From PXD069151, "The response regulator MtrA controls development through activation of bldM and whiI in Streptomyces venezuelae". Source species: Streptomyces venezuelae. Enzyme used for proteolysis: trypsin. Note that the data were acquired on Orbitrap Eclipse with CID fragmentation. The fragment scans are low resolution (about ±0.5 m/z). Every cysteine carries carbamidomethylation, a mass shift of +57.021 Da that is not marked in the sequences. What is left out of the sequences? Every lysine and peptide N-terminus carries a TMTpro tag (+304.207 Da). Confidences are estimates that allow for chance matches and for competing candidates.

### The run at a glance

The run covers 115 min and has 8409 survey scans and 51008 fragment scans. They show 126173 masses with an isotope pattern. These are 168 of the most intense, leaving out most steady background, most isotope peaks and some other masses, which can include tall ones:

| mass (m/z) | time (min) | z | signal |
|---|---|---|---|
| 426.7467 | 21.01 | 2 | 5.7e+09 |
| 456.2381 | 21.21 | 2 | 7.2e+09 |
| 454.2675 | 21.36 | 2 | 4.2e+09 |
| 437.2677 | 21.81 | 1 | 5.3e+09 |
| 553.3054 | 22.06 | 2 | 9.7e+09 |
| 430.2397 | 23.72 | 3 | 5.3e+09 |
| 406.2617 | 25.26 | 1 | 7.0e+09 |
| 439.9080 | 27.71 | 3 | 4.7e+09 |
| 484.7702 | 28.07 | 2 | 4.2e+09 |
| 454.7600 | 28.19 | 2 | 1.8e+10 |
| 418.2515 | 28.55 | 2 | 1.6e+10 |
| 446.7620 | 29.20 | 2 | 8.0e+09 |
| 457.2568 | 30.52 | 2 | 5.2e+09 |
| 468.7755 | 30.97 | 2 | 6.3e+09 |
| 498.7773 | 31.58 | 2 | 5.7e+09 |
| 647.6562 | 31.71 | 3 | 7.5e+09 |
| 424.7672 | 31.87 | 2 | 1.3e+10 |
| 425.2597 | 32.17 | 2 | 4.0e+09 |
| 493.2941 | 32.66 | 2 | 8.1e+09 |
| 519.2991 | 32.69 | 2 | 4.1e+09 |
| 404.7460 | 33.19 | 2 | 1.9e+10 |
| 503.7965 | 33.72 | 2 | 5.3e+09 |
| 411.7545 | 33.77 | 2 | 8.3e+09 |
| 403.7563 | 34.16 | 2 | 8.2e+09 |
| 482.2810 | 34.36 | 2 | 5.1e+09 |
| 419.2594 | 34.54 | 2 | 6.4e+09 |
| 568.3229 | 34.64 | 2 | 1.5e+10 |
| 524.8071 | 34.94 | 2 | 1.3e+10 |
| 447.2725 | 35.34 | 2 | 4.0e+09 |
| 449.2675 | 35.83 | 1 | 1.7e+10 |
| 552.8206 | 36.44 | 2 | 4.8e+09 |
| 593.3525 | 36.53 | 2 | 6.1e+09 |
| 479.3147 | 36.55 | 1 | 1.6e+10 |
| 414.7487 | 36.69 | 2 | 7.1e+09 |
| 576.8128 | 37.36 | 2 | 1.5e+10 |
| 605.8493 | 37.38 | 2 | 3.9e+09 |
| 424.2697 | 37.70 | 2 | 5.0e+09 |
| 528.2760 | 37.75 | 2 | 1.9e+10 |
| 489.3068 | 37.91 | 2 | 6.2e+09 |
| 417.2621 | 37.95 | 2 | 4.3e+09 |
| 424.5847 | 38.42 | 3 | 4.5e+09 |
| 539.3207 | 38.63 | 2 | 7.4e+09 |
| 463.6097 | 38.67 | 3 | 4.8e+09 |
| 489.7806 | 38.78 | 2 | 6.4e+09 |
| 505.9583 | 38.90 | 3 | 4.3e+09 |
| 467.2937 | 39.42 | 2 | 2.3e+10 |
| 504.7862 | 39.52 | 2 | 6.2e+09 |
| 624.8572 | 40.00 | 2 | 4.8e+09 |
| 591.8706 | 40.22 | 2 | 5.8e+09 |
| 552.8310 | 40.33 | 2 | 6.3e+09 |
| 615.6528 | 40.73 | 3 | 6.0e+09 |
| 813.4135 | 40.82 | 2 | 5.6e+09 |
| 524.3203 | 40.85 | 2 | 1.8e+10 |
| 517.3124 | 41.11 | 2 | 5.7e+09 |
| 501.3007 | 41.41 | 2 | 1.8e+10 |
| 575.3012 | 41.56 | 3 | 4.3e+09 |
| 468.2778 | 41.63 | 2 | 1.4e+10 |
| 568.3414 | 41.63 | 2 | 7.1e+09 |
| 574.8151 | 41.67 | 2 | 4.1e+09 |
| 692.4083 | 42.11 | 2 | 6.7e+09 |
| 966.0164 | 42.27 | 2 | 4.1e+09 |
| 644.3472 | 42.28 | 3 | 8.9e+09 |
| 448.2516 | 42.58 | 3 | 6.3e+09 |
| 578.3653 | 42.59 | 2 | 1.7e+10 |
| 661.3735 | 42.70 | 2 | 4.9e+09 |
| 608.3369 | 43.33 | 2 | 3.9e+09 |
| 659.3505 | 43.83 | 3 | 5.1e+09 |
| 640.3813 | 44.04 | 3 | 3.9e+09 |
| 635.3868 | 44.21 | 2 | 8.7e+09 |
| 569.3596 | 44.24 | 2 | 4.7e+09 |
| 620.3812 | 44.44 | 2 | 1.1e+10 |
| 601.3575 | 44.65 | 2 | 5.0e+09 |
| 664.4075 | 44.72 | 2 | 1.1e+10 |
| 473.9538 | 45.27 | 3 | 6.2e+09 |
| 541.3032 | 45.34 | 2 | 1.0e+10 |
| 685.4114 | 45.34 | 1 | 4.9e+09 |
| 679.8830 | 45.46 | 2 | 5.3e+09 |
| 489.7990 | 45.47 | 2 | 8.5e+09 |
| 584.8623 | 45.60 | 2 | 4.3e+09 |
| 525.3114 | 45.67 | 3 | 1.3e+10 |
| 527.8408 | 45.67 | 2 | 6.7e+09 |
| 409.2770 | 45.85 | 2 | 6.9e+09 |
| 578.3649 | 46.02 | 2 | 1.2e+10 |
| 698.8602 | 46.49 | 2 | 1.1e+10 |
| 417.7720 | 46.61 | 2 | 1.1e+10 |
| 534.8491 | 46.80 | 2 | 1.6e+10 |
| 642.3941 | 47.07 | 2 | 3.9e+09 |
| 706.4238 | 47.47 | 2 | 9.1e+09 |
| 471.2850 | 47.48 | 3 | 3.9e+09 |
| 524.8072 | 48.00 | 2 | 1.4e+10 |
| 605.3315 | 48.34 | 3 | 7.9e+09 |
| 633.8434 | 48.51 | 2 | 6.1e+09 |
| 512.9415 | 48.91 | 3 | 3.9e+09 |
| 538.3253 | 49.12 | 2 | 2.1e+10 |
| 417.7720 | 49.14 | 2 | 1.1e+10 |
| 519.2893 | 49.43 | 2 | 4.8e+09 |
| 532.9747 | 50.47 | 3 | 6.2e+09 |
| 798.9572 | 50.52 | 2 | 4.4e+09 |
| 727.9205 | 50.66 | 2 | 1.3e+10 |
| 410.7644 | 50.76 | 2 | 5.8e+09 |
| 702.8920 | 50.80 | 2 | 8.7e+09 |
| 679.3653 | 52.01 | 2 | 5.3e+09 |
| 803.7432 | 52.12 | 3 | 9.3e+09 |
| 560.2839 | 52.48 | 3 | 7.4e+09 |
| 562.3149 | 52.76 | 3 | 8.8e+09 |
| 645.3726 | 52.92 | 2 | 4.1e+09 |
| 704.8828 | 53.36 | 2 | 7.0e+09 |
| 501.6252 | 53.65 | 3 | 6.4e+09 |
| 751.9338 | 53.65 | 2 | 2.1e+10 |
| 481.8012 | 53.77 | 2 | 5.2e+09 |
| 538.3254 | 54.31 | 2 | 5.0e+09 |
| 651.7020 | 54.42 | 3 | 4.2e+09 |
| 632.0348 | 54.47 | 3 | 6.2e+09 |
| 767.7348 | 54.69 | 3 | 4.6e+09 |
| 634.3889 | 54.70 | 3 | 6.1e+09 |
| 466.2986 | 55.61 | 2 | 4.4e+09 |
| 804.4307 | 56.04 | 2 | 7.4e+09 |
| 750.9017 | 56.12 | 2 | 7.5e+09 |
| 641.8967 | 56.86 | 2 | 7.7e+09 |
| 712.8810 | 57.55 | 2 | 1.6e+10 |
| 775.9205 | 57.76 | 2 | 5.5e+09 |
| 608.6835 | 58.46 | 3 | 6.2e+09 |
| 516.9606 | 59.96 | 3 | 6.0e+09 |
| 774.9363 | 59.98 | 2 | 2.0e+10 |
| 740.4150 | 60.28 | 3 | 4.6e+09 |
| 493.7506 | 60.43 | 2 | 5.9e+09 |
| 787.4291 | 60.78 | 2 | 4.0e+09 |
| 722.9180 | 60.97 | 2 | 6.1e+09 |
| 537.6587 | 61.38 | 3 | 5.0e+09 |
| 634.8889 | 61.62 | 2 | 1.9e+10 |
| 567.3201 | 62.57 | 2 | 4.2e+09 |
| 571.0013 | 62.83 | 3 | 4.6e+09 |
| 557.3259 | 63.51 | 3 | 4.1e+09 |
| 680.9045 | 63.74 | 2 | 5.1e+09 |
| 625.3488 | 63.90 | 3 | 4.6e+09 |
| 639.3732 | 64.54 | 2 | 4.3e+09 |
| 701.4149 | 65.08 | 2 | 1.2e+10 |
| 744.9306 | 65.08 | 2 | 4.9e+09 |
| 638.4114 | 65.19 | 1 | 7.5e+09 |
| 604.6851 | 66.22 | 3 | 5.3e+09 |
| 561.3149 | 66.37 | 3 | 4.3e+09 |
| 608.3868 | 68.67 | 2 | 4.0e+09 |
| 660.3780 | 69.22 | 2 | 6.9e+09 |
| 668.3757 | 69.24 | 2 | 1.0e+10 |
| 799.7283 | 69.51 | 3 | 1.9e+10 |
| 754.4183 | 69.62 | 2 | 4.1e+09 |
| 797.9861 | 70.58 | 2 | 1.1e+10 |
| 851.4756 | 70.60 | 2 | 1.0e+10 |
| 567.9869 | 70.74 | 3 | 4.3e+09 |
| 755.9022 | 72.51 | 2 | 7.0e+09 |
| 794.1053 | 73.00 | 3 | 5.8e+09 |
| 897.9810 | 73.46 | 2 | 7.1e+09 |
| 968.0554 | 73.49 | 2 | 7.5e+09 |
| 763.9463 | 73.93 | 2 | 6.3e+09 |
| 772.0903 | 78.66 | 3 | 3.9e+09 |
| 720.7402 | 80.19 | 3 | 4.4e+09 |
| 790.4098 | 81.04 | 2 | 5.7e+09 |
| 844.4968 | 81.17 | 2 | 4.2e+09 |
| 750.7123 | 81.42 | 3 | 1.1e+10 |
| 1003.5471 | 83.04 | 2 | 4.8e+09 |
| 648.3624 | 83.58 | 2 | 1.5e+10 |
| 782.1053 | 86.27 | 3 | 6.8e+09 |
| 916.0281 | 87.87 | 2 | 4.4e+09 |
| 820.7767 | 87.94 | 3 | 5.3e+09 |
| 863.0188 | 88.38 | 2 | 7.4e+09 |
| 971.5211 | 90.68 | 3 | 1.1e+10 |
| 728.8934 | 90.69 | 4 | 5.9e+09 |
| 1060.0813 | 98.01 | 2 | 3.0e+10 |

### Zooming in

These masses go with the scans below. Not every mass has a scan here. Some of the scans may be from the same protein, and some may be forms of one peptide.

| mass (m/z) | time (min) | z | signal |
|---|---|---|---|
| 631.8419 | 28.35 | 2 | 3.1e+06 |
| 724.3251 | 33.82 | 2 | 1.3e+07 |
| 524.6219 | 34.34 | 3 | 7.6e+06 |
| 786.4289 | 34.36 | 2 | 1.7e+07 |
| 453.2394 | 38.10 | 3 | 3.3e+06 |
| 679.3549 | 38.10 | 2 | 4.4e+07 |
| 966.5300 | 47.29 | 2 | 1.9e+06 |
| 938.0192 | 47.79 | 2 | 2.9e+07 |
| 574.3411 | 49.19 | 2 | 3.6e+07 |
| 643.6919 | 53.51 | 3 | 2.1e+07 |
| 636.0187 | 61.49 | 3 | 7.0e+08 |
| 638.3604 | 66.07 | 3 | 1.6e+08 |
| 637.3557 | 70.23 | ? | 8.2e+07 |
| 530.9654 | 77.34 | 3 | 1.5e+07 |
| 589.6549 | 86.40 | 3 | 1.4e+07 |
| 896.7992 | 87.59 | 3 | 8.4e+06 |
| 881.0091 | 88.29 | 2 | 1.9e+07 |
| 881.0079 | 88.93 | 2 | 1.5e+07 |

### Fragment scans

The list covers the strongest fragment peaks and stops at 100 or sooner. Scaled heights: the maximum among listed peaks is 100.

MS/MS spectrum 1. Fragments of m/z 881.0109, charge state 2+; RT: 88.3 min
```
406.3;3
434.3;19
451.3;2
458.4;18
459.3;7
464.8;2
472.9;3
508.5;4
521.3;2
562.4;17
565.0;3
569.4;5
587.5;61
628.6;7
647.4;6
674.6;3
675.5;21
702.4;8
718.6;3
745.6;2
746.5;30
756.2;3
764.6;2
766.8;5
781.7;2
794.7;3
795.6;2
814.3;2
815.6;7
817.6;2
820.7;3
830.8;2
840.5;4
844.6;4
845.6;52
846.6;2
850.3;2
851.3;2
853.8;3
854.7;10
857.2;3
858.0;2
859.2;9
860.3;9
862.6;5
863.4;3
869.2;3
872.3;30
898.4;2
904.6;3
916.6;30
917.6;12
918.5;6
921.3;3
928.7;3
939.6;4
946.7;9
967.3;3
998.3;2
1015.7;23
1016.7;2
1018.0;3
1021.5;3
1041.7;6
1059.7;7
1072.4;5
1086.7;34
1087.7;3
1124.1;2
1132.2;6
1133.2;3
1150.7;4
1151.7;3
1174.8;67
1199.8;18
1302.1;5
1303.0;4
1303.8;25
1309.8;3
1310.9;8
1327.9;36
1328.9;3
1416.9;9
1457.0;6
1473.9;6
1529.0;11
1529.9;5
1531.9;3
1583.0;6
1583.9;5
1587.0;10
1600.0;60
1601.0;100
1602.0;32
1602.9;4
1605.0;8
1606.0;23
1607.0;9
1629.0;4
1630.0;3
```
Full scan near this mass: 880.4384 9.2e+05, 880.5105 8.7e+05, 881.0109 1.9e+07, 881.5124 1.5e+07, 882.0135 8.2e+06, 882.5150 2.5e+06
Possible sequences:
1. EQLAVTLDEIGIR	99%
Interpreted peaks:
  406.3 a1
  434.3 b1
  458.4 y4
  459.3 y4+i
  562.4 b2
  569.4 y5-H2O
  587.5 y5
  647.4 a3
  675.5 b3
  702.4 y6
  718.6 a4
  746.5 b4
  815.6 y7
  817.6 a5
  845.6 b5
  846.6 b5+i
  872.3 precursor-H2O²⁺
  916.6 y8
  917.6 y8+i
  928.7 b6-H2O
  946.7 b6
  1015.7 y9
  1016.7 y9+i
  1041.7 b7-H2O
  1059.7 b7
  1086.7 y10
  1087.7 y10+i
  1174.8 b8
  1199.8 y11
  1303.8 b9
  1309.8 y12-H2O
  1310.9 y12-NH3
  1327.9 y12
  1328.9 y12+i
  1416.9 b10
  1457.0 b11-NH3
  1473.9 b11
  1587.0 b12

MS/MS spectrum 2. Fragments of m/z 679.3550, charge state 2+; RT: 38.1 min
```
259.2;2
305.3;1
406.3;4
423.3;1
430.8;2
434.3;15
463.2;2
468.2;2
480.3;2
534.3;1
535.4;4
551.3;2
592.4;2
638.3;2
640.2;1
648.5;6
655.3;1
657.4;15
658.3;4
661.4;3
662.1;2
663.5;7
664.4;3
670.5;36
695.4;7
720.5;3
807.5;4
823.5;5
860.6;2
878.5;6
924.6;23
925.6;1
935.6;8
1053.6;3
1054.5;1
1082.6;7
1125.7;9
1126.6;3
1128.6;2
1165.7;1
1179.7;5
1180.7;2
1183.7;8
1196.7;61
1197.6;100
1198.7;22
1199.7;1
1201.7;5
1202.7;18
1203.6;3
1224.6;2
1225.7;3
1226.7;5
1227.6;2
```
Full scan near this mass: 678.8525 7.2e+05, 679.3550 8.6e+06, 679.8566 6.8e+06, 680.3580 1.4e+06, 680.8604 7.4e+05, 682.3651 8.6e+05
Possible sequences:
1. ETQGSAGFTR	99%
Interpreted peaks:
  259.2 y2-NH3
  423.3 y3
  434.3 b1
  480.3 y4
  535.4 b2
  663.5 b3
  664.4 b3+i
  670.5 precursor-H2O²⁺
  695.4 y7
  720.5 b4
  807.5 b5
  823.5 y8
  860.6 b6-H2O
  878.5 b6
  924.6 y9
  925.6 y9+i
  935.6 b7
  1082.6 b8
  1165.7 b9-H2O
  1183.7 b9

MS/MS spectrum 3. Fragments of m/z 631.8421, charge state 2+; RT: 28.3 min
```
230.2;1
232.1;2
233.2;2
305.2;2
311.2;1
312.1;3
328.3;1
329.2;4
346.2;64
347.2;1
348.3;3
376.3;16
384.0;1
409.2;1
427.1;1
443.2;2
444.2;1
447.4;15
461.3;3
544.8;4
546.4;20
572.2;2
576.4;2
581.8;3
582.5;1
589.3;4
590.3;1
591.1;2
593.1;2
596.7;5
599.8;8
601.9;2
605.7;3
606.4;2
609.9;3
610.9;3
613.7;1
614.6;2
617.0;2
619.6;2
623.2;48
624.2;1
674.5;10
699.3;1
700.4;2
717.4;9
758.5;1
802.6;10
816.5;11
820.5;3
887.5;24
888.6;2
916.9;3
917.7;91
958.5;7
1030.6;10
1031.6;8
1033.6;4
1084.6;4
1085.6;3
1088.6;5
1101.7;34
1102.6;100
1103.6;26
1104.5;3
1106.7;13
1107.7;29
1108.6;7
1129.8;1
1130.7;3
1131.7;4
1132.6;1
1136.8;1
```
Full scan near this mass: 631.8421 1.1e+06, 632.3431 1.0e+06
Possible sequences:
1. AAVQQDNGR	99%
Interpreted peaks:
  232.1 y2
  329.2 y3-NH3
  346.2 y3
  348.3 a1
  376.3 b1
  447.4 b2
  461.3 y4
  546.4 b3
  589.3 y5
  590.3 y5+i
  623.2 precursor-H2O²⁺
  674.5 b4
  717.4 y6
  802.6 b5
  816.5 y7
  887.5 y8
  888.6 y8+i
  917.7 b6
  1031.6 b7
  1088.6 b8

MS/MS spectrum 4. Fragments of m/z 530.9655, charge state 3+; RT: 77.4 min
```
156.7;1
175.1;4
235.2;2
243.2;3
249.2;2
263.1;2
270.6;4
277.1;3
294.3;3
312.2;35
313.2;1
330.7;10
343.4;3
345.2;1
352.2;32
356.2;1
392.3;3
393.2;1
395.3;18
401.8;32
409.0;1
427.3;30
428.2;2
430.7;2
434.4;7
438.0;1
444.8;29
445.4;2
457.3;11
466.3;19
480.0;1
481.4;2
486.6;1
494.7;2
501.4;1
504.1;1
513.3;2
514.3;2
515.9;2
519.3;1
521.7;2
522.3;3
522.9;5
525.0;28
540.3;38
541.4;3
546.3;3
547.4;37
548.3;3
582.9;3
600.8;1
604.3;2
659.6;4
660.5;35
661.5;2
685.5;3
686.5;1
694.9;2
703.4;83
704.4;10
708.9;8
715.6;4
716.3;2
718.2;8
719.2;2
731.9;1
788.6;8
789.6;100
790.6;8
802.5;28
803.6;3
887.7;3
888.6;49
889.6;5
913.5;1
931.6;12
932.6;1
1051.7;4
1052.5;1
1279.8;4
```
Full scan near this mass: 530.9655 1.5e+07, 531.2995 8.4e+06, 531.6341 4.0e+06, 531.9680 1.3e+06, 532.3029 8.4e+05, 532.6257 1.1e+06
Possible sequences:
1. ELLEVYLDHR	99%
Interpreted peaks:
  175.1 y1
  235.2 y5³⁺
  270.6 y4²⁺
  294.3 y2-H2O
  312.2 y2
  330.7 b3²⁺
  352.2 y5²⁺
  395.3 b4²⁺
  401.8 y6²⁺
  427.3 y3
  428.2 y3+i
  434.4 b1
  444.8 b5²⁺
  457.3 y7-H2O²⁺
  466.3 y7²⁺
  522.3 y4-H2O
  522.9 y8²⁺
  525.0 precursor-H2O³⁺
  540.3 y4
  541.4 y4+i
  547.4 b2
  548.3 b2+i
  582.9 b7²⁺
  660.5 b3
  661.5 b3+i
  685.5 y5-H2O
  686.5 y5-H2O+i
  703.4 y5
  704.4 y5+i
  708.9 b9²⁺
  789.6 b4
  790.6 b4+i
  802.5 y6
  803.6 y6+i
  888.6 b5
  889.6 b5+i
  931.6 y7
  932.6 y7+i
  1051.7 b6
  1052.5 b6+i
  1279.8 b8

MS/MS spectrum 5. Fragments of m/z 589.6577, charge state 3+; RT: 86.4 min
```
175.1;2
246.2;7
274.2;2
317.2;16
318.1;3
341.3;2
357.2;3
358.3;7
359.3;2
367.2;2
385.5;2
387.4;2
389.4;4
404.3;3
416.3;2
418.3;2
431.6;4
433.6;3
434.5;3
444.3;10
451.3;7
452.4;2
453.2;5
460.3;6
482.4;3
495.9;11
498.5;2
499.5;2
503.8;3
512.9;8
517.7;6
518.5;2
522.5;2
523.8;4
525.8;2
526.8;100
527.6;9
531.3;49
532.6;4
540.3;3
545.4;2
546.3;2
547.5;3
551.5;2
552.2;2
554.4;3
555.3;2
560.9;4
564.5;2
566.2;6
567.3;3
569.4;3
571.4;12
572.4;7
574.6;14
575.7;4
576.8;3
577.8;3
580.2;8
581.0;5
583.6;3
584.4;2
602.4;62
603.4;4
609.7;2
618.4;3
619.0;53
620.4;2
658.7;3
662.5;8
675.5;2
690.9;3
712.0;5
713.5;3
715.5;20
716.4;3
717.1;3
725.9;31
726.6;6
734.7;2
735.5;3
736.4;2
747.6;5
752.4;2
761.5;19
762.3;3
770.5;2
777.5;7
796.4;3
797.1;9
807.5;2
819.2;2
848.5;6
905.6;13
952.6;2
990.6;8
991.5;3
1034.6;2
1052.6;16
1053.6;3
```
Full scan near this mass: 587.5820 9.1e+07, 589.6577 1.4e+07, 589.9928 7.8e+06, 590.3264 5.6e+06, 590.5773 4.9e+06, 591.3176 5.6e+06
Possible sequences:
1. VTDLDGFLADVAAR	99%
Interpreted peaks:
  246.2 y2
  317.2 y3
  404.3 b1
  416.3 y4
  460.3 y9²⁺
  526.8 b7²⁺
  531.3 y5
  574.6 y11²⁺ or b8-H2O²⁺
  602.4 y6
  603.4 y6+i
  619.0 b9²⁺
  620.4 b3
  715.5 y7
  716.4 y7+i
  725.9 b11²⁺
  761.5 b12²⁺
  797.1 b13²⁺
  848.5 b5
  905.6 b6
  1052.6 b7
  1053.6 b7+i

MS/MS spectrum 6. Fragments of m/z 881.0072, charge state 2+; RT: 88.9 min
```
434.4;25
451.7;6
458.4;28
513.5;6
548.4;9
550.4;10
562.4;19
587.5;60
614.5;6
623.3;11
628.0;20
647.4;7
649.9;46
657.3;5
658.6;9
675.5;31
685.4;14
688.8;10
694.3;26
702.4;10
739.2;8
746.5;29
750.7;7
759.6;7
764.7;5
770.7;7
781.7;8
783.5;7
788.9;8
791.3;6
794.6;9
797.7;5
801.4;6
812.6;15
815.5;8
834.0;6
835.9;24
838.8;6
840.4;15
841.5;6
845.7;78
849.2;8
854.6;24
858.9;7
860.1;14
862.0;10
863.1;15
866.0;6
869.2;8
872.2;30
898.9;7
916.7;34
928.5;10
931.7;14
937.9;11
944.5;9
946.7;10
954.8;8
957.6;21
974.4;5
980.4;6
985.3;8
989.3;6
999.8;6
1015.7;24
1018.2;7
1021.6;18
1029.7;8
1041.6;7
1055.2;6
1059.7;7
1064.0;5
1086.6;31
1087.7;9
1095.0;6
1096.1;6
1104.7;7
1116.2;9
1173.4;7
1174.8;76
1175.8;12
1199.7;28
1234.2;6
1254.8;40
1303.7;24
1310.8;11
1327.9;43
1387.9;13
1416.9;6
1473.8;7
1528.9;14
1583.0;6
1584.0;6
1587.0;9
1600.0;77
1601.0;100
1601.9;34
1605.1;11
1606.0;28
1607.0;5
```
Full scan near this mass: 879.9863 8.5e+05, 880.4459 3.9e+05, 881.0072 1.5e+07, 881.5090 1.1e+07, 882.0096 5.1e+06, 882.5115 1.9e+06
The same precursor as scan 1. Recurring here: that scan's y5, y6, y7, y8, y9, y10, y11 and y12.
Possible sequences:
1. EQLAVTLDEIGIR	99%
Interpreted peaks:
  434.4 b1
  458.4 y4
  562.4 b2
  587.5 y5
  647.4 a3
  658.6 b3-NH3
  675.5 b3
  685.4 y6-NH3
  702.4 y6
  746.5 b4
  797.7 y7-H2O
  815.5 y7
  845.7 b5
  872.2 precursor-H2O²⁺
  916.7 y8
  946.7 b6
  1015.7 y9
  1041.6 b7-H2O
  1059.7 b7
  1086.6 y10
  1087.7 y10+i
  1174.8 b8
  1175.8 b8+i
  1199.7 y11
  1303.7 b9
  1310.8 y12-NH3
  1327.9 y12
  1416.9 b10
  1473.8 b11
  1587.0 b12

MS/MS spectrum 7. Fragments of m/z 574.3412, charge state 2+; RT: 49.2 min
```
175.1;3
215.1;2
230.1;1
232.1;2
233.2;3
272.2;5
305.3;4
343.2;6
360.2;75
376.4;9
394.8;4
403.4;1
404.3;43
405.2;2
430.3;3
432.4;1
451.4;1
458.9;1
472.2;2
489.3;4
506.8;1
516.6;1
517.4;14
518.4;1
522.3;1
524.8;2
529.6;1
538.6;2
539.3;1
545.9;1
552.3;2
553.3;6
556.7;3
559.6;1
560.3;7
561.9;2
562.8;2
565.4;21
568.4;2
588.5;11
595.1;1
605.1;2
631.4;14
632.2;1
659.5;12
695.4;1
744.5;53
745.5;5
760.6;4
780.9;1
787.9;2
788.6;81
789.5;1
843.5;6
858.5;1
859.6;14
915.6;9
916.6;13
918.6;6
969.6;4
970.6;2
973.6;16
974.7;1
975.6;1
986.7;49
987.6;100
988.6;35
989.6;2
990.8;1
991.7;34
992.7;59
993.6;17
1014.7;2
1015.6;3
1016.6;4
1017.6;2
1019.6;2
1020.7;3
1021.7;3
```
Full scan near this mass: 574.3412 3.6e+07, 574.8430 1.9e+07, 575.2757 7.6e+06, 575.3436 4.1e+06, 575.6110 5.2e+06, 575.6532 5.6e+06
Possible sequences:
1. VLAAEAGGR	99%
Interpreted peaks:
  175.1 y1
  232.1 y2
  272.2 y3-NH3
  343.2 y4-NH3
  360.2 y4
  376.4 a1
  404.3 b1
  405.2 b1+i
  489.3 y5
  517.4 b2
  518.4 b2+i
  560.3 y6
  565.4 precursor-H2O²⁺
  588.5 b3
  631.4 y7
  632.2 y7+i
  659.5 b4
  744.5 y8
  745.5 y8+i
  760.6 a5
  788.6 b5
  789.5 b5+i
  859.6 b6
  916.6 b7
  973.6 b8
  974.7 b8+i

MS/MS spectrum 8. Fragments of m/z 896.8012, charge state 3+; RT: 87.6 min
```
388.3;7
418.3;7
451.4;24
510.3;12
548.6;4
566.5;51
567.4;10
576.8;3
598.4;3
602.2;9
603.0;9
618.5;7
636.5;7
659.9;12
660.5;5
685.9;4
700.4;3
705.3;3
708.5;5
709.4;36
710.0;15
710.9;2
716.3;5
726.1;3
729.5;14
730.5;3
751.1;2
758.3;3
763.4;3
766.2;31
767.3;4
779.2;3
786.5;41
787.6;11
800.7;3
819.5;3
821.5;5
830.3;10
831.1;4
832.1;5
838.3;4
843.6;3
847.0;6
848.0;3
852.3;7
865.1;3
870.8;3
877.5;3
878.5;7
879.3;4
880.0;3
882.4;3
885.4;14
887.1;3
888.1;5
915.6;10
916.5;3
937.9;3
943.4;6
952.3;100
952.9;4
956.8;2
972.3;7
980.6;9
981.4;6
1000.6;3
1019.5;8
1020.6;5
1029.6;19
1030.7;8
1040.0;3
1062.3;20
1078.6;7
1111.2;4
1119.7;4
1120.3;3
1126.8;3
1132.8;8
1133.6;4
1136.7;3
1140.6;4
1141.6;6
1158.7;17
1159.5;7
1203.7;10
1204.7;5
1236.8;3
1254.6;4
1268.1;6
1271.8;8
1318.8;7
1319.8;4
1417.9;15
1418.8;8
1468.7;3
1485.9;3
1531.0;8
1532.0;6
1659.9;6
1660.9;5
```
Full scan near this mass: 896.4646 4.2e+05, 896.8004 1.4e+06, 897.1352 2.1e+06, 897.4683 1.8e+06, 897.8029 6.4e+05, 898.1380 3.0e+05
Possible sequences: none found

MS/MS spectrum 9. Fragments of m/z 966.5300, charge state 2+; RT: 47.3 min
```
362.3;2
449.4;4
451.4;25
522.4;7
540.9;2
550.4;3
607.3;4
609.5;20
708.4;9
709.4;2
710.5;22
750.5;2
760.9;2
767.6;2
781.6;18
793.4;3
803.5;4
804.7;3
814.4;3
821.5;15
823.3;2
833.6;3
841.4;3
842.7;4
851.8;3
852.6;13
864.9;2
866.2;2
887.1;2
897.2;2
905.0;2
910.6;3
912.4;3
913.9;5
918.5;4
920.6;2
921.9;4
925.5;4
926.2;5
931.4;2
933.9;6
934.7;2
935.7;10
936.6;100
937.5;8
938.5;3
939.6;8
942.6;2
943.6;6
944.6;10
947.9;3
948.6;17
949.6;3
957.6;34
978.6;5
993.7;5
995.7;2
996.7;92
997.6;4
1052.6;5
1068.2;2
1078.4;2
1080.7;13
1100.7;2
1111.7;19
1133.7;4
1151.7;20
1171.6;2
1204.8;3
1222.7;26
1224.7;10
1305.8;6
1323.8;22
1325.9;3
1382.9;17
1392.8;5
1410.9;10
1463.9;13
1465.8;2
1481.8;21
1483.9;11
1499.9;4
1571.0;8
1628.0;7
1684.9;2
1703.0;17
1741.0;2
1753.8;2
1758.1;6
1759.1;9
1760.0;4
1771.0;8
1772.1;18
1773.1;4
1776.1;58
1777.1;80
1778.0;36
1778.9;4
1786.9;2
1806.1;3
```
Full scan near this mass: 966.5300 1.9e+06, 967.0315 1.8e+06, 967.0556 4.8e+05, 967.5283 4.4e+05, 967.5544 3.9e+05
Possible sequences:
1. GSTGTLDASAGTSAK	98%
Interpreted peaks:
  362.3 b1
  449.4 b2
  451.4 y1
  550.4 b3
  607.3 b4
  609.5 y3
  708.4 b5
  709.4 b5+i
  710.5 y4
  750.5 y5-NH3
  767.6 y5
  803.5 b6-H2O
  821.5 b6
  918.5 b7-H2O
  936.6 b7
  937.5 b7+i
  957.6 precursor-H2O²⁺
  978.6 y8-H2O
  996.7 y8
  997.6 y8+i
  1111.7 y9
  1204.8 b11-H2O
  1222.7 b11
  1224.7 y10
  1305.8 b12-H2O
  1323.8 b12
  1325.9 y11
  1382.9 y12
  1392.8 b13-H2O
  1410.9 b13
  1463.9 b14-H2O
  1481.8 b14
  1483.9 y13
  1571.0 y14

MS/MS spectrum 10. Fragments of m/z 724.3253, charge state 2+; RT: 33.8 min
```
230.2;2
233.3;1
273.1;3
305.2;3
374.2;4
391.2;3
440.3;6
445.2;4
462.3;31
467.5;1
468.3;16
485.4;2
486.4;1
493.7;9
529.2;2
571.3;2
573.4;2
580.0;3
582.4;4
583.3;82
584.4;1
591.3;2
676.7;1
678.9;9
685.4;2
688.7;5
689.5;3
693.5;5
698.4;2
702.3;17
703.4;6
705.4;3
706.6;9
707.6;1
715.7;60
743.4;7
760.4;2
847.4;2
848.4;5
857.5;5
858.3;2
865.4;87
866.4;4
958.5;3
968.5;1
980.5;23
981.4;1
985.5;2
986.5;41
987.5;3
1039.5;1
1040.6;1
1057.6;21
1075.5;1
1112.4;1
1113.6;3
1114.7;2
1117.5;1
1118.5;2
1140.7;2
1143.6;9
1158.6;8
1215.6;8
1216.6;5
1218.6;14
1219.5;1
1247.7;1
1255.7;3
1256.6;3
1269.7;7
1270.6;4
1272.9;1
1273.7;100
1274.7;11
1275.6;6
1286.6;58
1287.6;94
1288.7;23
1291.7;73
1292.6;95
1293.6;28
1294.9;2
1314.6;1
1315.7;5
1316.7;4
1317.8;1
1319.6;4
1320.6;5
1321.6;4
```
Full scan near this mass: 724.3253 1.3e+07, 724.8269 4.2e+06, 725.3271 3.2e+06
Possible sequences:
1. YDCNEATDR	99%
Interpreted peaks:
  273.1 y2-NH3
  374.2 y3-NH3
  391.2 y3
  440.3 a1
  445.2 y4-NH3
  462.3 y4
  468.3 b1
  583.3 b2
  584.4 b2+i
  591.3 y5
  705.4 y6
  715.7 precursor-H2O²⁺
  743.4 b3
  848.4 y7-NH3
  857.5 b4
  858.3 b4+i
  865.4 y7
  866.4 y7+i
  958.5 a5
  980.5 y8
  981.4 y8+i
  986.5 b5
  987.5 b5+i
  1057.6 b6
  1140.7 b7-H2O
  1158.6 b7
  1255.7 b8-H2O
  1273.7 b8
  1274.7 b8+i

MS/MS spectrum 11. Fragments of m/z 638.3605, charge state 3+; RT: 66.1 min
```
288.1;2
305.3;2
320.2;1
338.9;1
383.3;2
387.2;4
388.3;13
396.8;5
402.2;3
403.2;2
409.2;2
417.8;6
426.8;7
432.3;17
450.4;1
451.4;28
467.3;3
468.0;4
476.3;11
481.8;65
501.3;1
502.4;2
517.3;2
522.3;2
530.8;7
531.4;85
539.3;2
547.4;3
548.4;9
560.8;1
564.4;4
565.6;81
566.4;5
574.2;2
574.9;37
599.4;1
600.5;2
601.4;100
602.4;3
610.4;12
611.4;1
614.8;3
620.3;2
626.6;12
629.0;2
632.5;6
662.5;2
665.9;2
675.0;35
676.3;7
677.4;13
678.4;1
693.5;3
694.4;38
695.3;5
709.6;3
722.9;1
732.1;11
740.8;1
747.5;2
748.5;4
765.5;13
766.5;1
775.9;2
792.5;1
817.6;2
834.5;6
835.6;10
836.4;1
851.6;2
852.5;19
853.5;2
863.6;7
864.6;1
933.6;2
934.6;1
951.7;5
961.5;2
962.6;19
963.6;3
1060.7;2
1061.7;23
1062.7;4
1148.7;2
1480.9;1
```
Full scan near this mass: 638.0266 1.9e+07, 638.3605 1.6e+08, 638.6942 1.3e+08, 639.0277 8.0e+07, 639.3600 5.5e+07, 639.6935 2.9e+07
Possible sequences:
1. VMQEAVVSAENK	99%
Interpreted peaks:
  426.8 y5²⁺
  432.3 b5²⁺
  451.4 y1
  467.3 y6-H2O²⁺
  476.3 y6²⁺
  481.8 b6²⁺
  522.3 b7-H2O²⁺
  531.4 b7²⁺
  547.4 y2-H2O
  548.4 y2-NH3
  565.6 y2
  566.4 y2+i
  574.9 b8²⁺
  601.4 b9-H2O²⁺
  610.4 b9²⁺
  632.5 precursor-H2O³⁺
  675.0 b10²⁺
  677.4 y3-NH3
  678.4 y3-NH3+i
  694.4 y3
  695.3 y3+i
  732.1 b11²⁺
  748.5 y4-NH3
  765.5 y4
  766.5 y4+i
  834.5 y5-H2O
  835.6 y5-NH3 or a5
  852.5 y5
  853.5 y5+i
  863.6 b5
  864.6 b5+i
  951.7 y6
  962.6 b6
  963.6 b6+i
  1061.7 b7
  1062.7 b7+i
  1148.7 b8

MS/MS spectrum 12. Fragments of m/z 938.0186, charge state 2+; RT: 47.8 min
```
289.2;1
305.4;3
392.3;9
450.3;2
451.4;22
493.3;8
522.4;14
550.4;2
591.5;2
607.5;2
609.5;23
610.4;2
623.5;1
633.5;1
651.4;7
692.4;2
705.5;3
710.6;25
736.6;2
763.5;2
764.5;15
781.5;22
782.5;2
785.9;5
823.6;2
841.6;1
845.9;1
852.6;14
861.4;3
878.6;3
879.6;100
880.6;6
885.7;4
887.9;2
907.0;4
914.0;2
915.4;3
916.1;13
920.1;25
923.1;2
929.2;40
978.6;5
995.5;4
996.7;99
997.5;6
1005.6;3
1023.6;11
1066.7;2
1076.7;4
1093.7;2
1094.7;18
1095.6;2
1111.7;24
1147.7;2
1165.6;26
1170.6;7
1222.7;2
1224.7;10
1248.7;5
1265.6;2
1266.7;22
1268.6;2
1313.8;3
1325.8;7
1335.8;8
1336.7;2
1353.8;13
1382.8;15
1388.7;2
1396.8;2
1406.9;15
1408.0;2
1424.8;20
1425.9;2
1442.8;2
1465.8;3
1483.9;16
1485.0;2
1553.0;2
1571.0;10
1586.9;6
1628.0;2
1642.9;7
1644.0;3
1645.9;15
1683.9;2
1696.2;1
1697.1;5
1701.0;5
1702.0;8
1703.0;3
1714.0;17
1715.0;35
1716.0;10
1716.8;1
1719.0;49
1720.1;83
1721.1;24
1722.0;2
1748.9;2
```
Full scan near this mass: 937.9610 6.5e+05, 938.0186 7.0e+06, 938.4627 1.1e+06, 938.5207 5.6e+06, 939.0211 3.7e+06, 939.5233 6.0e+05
Possible sequences:
1. STGTLDASGATSAK	40%
2. STGTLDASAGTSAK	35%
3. other	25%
Two adjacent residues could be the other way round.
Interpreted peaks (best match):
  392.3 b1
  451.4 y1
  493.3 b2
  522.4 y2 or a3
  550.4 b3
  609.5 y3
  610.4 y3+i
  633.5 b4-H2O
  651.4 b4
  710.6 y4
  736.6 a5
  764.5 b5
  781.5 y5
  782.5 y5+i
  861.4 b6-H2O
  879.6 b6
  880.6 b6+i
  929.2 precursor-H2O²⁺
  978.6 y8-H2O
  996.7 y8
  997.5 y8+i
  1076.7 b9-H2O
  1093.7 y9-H2O
  1094.7 b9
  1095.6 b9+i
  1111.7 y9
  1165.6 b10
  1224.7 y10
  1248.7 b11-H2O
  1266.7 b11
  1325.8 y11
  1335.8 b12-H2O
  1336.7 b12-H2O+i
  1353.8 b12
  1382.8 y12
  1406.9 b13-H2O
  1408.0 b13-H2O+i
  1424.8 b13
  1425.9 b13+i
  1483.9 y13
  1485.0 y13+i

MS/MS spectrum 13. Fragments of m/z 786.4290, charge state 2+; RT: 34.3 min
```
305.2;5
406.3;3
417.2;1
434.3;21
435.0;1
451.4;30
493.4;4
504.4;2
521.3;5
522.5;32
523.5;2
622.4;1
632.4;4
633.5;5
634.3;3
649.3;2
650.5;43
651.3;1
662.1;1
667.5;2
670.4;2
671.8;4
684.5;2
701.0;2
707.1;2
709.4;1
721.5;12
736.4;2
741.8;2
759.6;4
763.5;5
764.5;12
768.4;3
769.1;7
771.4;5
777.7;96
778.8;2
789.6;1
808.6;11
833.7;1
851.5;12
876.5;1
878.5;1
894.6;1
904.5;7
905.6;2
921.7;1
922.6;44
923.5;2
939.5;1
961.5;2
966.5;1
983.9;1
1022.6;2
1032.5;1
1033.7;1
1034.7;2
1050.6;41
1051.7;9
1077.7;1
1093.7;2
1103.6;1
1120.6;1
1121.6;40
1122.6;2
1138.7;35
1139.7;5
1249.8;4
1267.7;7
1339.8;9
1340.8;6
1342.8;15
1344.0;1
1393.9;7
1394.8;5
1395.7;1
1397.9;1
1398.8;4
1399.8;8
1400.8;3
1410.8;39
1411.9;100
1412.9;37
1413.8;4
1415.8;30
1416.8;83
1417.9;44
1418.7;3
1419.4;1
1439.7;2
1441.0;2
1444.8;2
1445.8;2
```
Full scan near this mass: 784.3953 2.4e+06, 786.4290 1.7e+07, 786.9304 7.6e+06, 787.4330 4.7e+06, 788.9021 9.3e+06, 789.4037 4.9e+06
Possible sequences:
1. ESENSAQAK	99%
Interpreted peaks:
  406.3 a1
  434.3 b1
  451.4 y1
  493.4 a2
  521.3 b2
  522.5 y2
  523.5 y2+i
  632.4 b3-H2O
  633.5 y3-NH3
  650.5 b3 or y3
  721.5 y4
  764.5 b4
  777.7 precursor-H2O²⁺
  808.6 y5
  851.5 b5
  922.6 y6
  923.5 y6+i
  1022.6 a7
  1034.7 y7-NH3
  1050.6 b7
  1093.7 a8
  1121.6 b8
  1122.6 b8+i
  1138.7 y8
  1139.7 y8+i

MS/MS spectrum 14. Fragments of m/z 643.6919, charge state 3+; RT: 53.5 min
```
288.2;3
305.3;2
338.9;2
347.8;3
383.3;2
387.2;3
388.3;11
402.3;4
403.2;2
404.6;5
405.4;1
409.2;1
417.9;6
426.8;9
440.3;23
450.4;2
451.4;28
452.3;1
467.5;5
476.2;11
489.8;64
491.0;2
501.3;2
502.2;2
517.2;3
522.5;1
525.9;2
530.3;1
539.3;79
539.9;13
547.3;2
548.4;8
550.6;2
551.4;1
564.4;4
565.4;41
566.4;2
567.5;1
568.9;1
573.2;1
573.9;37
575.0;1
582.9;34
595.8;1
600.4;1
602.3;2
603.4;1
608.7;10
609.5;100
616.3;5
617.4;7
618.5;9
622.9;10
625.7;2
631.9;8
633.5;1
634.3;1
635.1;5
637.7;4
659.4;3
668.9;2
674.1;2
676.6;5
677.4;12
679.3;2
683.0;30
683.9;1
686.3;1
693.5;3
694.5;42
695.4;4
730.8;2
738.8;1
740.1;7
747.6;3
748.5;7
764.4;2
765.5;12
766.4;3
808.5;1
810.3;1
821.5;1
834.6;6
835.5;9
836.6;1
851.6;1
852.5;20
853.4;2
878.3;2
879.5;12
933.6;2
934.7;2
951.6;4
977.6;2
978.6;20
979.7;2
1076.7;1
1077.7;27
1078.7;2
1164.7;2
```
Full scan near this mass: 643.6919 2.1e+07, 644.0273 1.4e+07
Against scan 11, the neutral mass is about 15.99 Da heavier. Shared peaks include that scan's y1, y2, y3, y4, y5, y5²⁺, y6 and y6²⁺. Moved by the same mass, divided by the ion's charge: scan 11's b5 to 879.5, b5²⁺ to 440.3, b6 to 978.6, b6²⁺ to 489.8, b7 to 1077.7.
Possible sequences:
1. VM[+15.9949]QEAVVSAENK	99%
Interpreted peaks:
  347.8 y3²⁺
  383.3 y4²⁺
  426.8 y5²⁺
  440.3 b5²⁺
  451.4 y1
  452.3 y1+i
  476.2 y6²⁺
  489.8 b6²⁺
  525.9 y7²⁺
  539.3 b7²⁺
  548.4 y2-NH3
  565.4 y2
  566.4 y2+i
  573.9 b8-H2O²⁺
  582.9 b8²⁺
  609.5 b9-H2O²⁺
  618.5 b9²⁺
  674.1 b10-H2O²⁺
  676.6 y3-H2O
  677.4 y3-NH3
  679.3 b3
  683.0 b10²⁺
  694.5 y3
  695.4 y3+i
  740.1 b11²⁺
  747.6 y4-H2O
  748.5 y4-NH3
  765.5 y4
  766.4 y4+i
  834.6 y5-H2O
  835.5 y5-NH3
  836.6 y5-NH3+i
  852.5 y5
  853.4 y5+i
  879.5 b5
  951.6 y6
  978.6 b6
  979.7 b6+i
  1077.7 b7
  1078.7 b7+i
  1164.7 b8

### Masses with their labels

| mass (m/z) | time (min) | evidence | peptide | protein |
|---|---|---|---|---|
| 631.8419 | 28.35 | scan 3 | AAVQQDNGR | ATP-binding protein (A0A5P2B0K3) |
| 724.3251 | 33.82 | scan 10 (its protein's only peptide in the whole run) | YDCNEATDR | Putative threonylcarbamoyl-AMP synthase (A0A5P2AQC2) (rests on one peptide) |
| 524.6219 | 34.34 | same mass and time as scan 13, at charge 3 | ESENSAQAK | DNA topoisomerase (ATP-hydrolyzing) (A0A5P2ARB3) |
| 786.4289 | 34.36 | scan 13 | ESENSAQAK | DNA topoisomerase (ATP-hydrolyzing) (A0A5P2ARB3) |
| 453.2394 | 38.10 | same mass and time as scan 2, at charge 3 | ETQGSAGFTR | PTS lactose transporter subunit IIC (A0A5P2BHE0) |
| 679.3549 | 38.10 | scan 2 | ETQGSAGFTR | PTS lactose transporter subunit IIC (A0A5P2BHE0) |
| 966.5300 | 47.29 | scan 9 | GSTGTLDASAGTSAK | DNA topoisomerase (ATP-hydrolyzing) (A0A5P2ARB3) |
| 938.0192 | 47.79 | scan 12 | STGTLDASGATSAK (only a guess) | - |
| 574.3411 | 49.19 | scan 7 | VLAAEAGGR | ATP-binding protein (A0A5P2B0K3) |
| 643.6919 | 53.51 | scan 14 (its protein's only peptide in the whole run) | VM[+15.9949]QEAVVSAENK | Penicillin-binding protein (A0A5P2AS10) (rests on one peptide) |
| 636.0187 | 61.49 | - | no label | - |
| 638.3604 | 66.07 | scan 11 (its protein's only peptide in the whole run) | VMQEAVVSAENK | Penicillin-binding protein (A0A5P2AS10) (rests on one peptide) |
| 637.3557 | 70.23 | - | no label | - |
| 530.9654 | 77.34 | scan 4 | ELLEVYLDHR | DNA topoisomerase (ATP-hydrolyzing) (A0A5P2ARB3) |
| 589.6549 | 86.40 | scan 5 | VTDLDGFLADVAAR | PTS lactose transporter subunit IIC (A0A5P2BHE0) |
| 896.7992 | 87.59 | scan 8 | no label | - |
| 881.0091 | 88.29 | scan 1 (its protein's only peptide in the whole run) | EQLAVTLDEIGIR | DUF3618 domain-containing protein (A0A5P2AWT9) (rests on one peptide) |
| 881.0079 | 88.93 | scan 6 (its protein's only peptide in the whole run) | EQLAVTLDEIGIR | DUF3618 domain-containing protein (A0A5P2AWT9) (rests on one peptide) |

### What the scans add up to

- Scans 2 and 5: 2 peptides of PTS lactose transporter subunit IIC (DEJ47_16085, A0A5P2BHE0). These scans cover residues 38-51 and 239-248 of its 692 residues.
- Scans 3 and 7: 2 peptides of ATP-binding protein (DEJ46_34215, A0A5P2B0K3). These scans cover residues 95-103 and 110-118 of its 147 residues.
- Scans 4, 9 and 13: 3 peptides of DNA topoisomerase (ATP-hydrolyzing) (DEJ46_10085, A0A5P2ARB3). These scans cover residues 361-370, 411-419 and 728-742 of its 819 residues.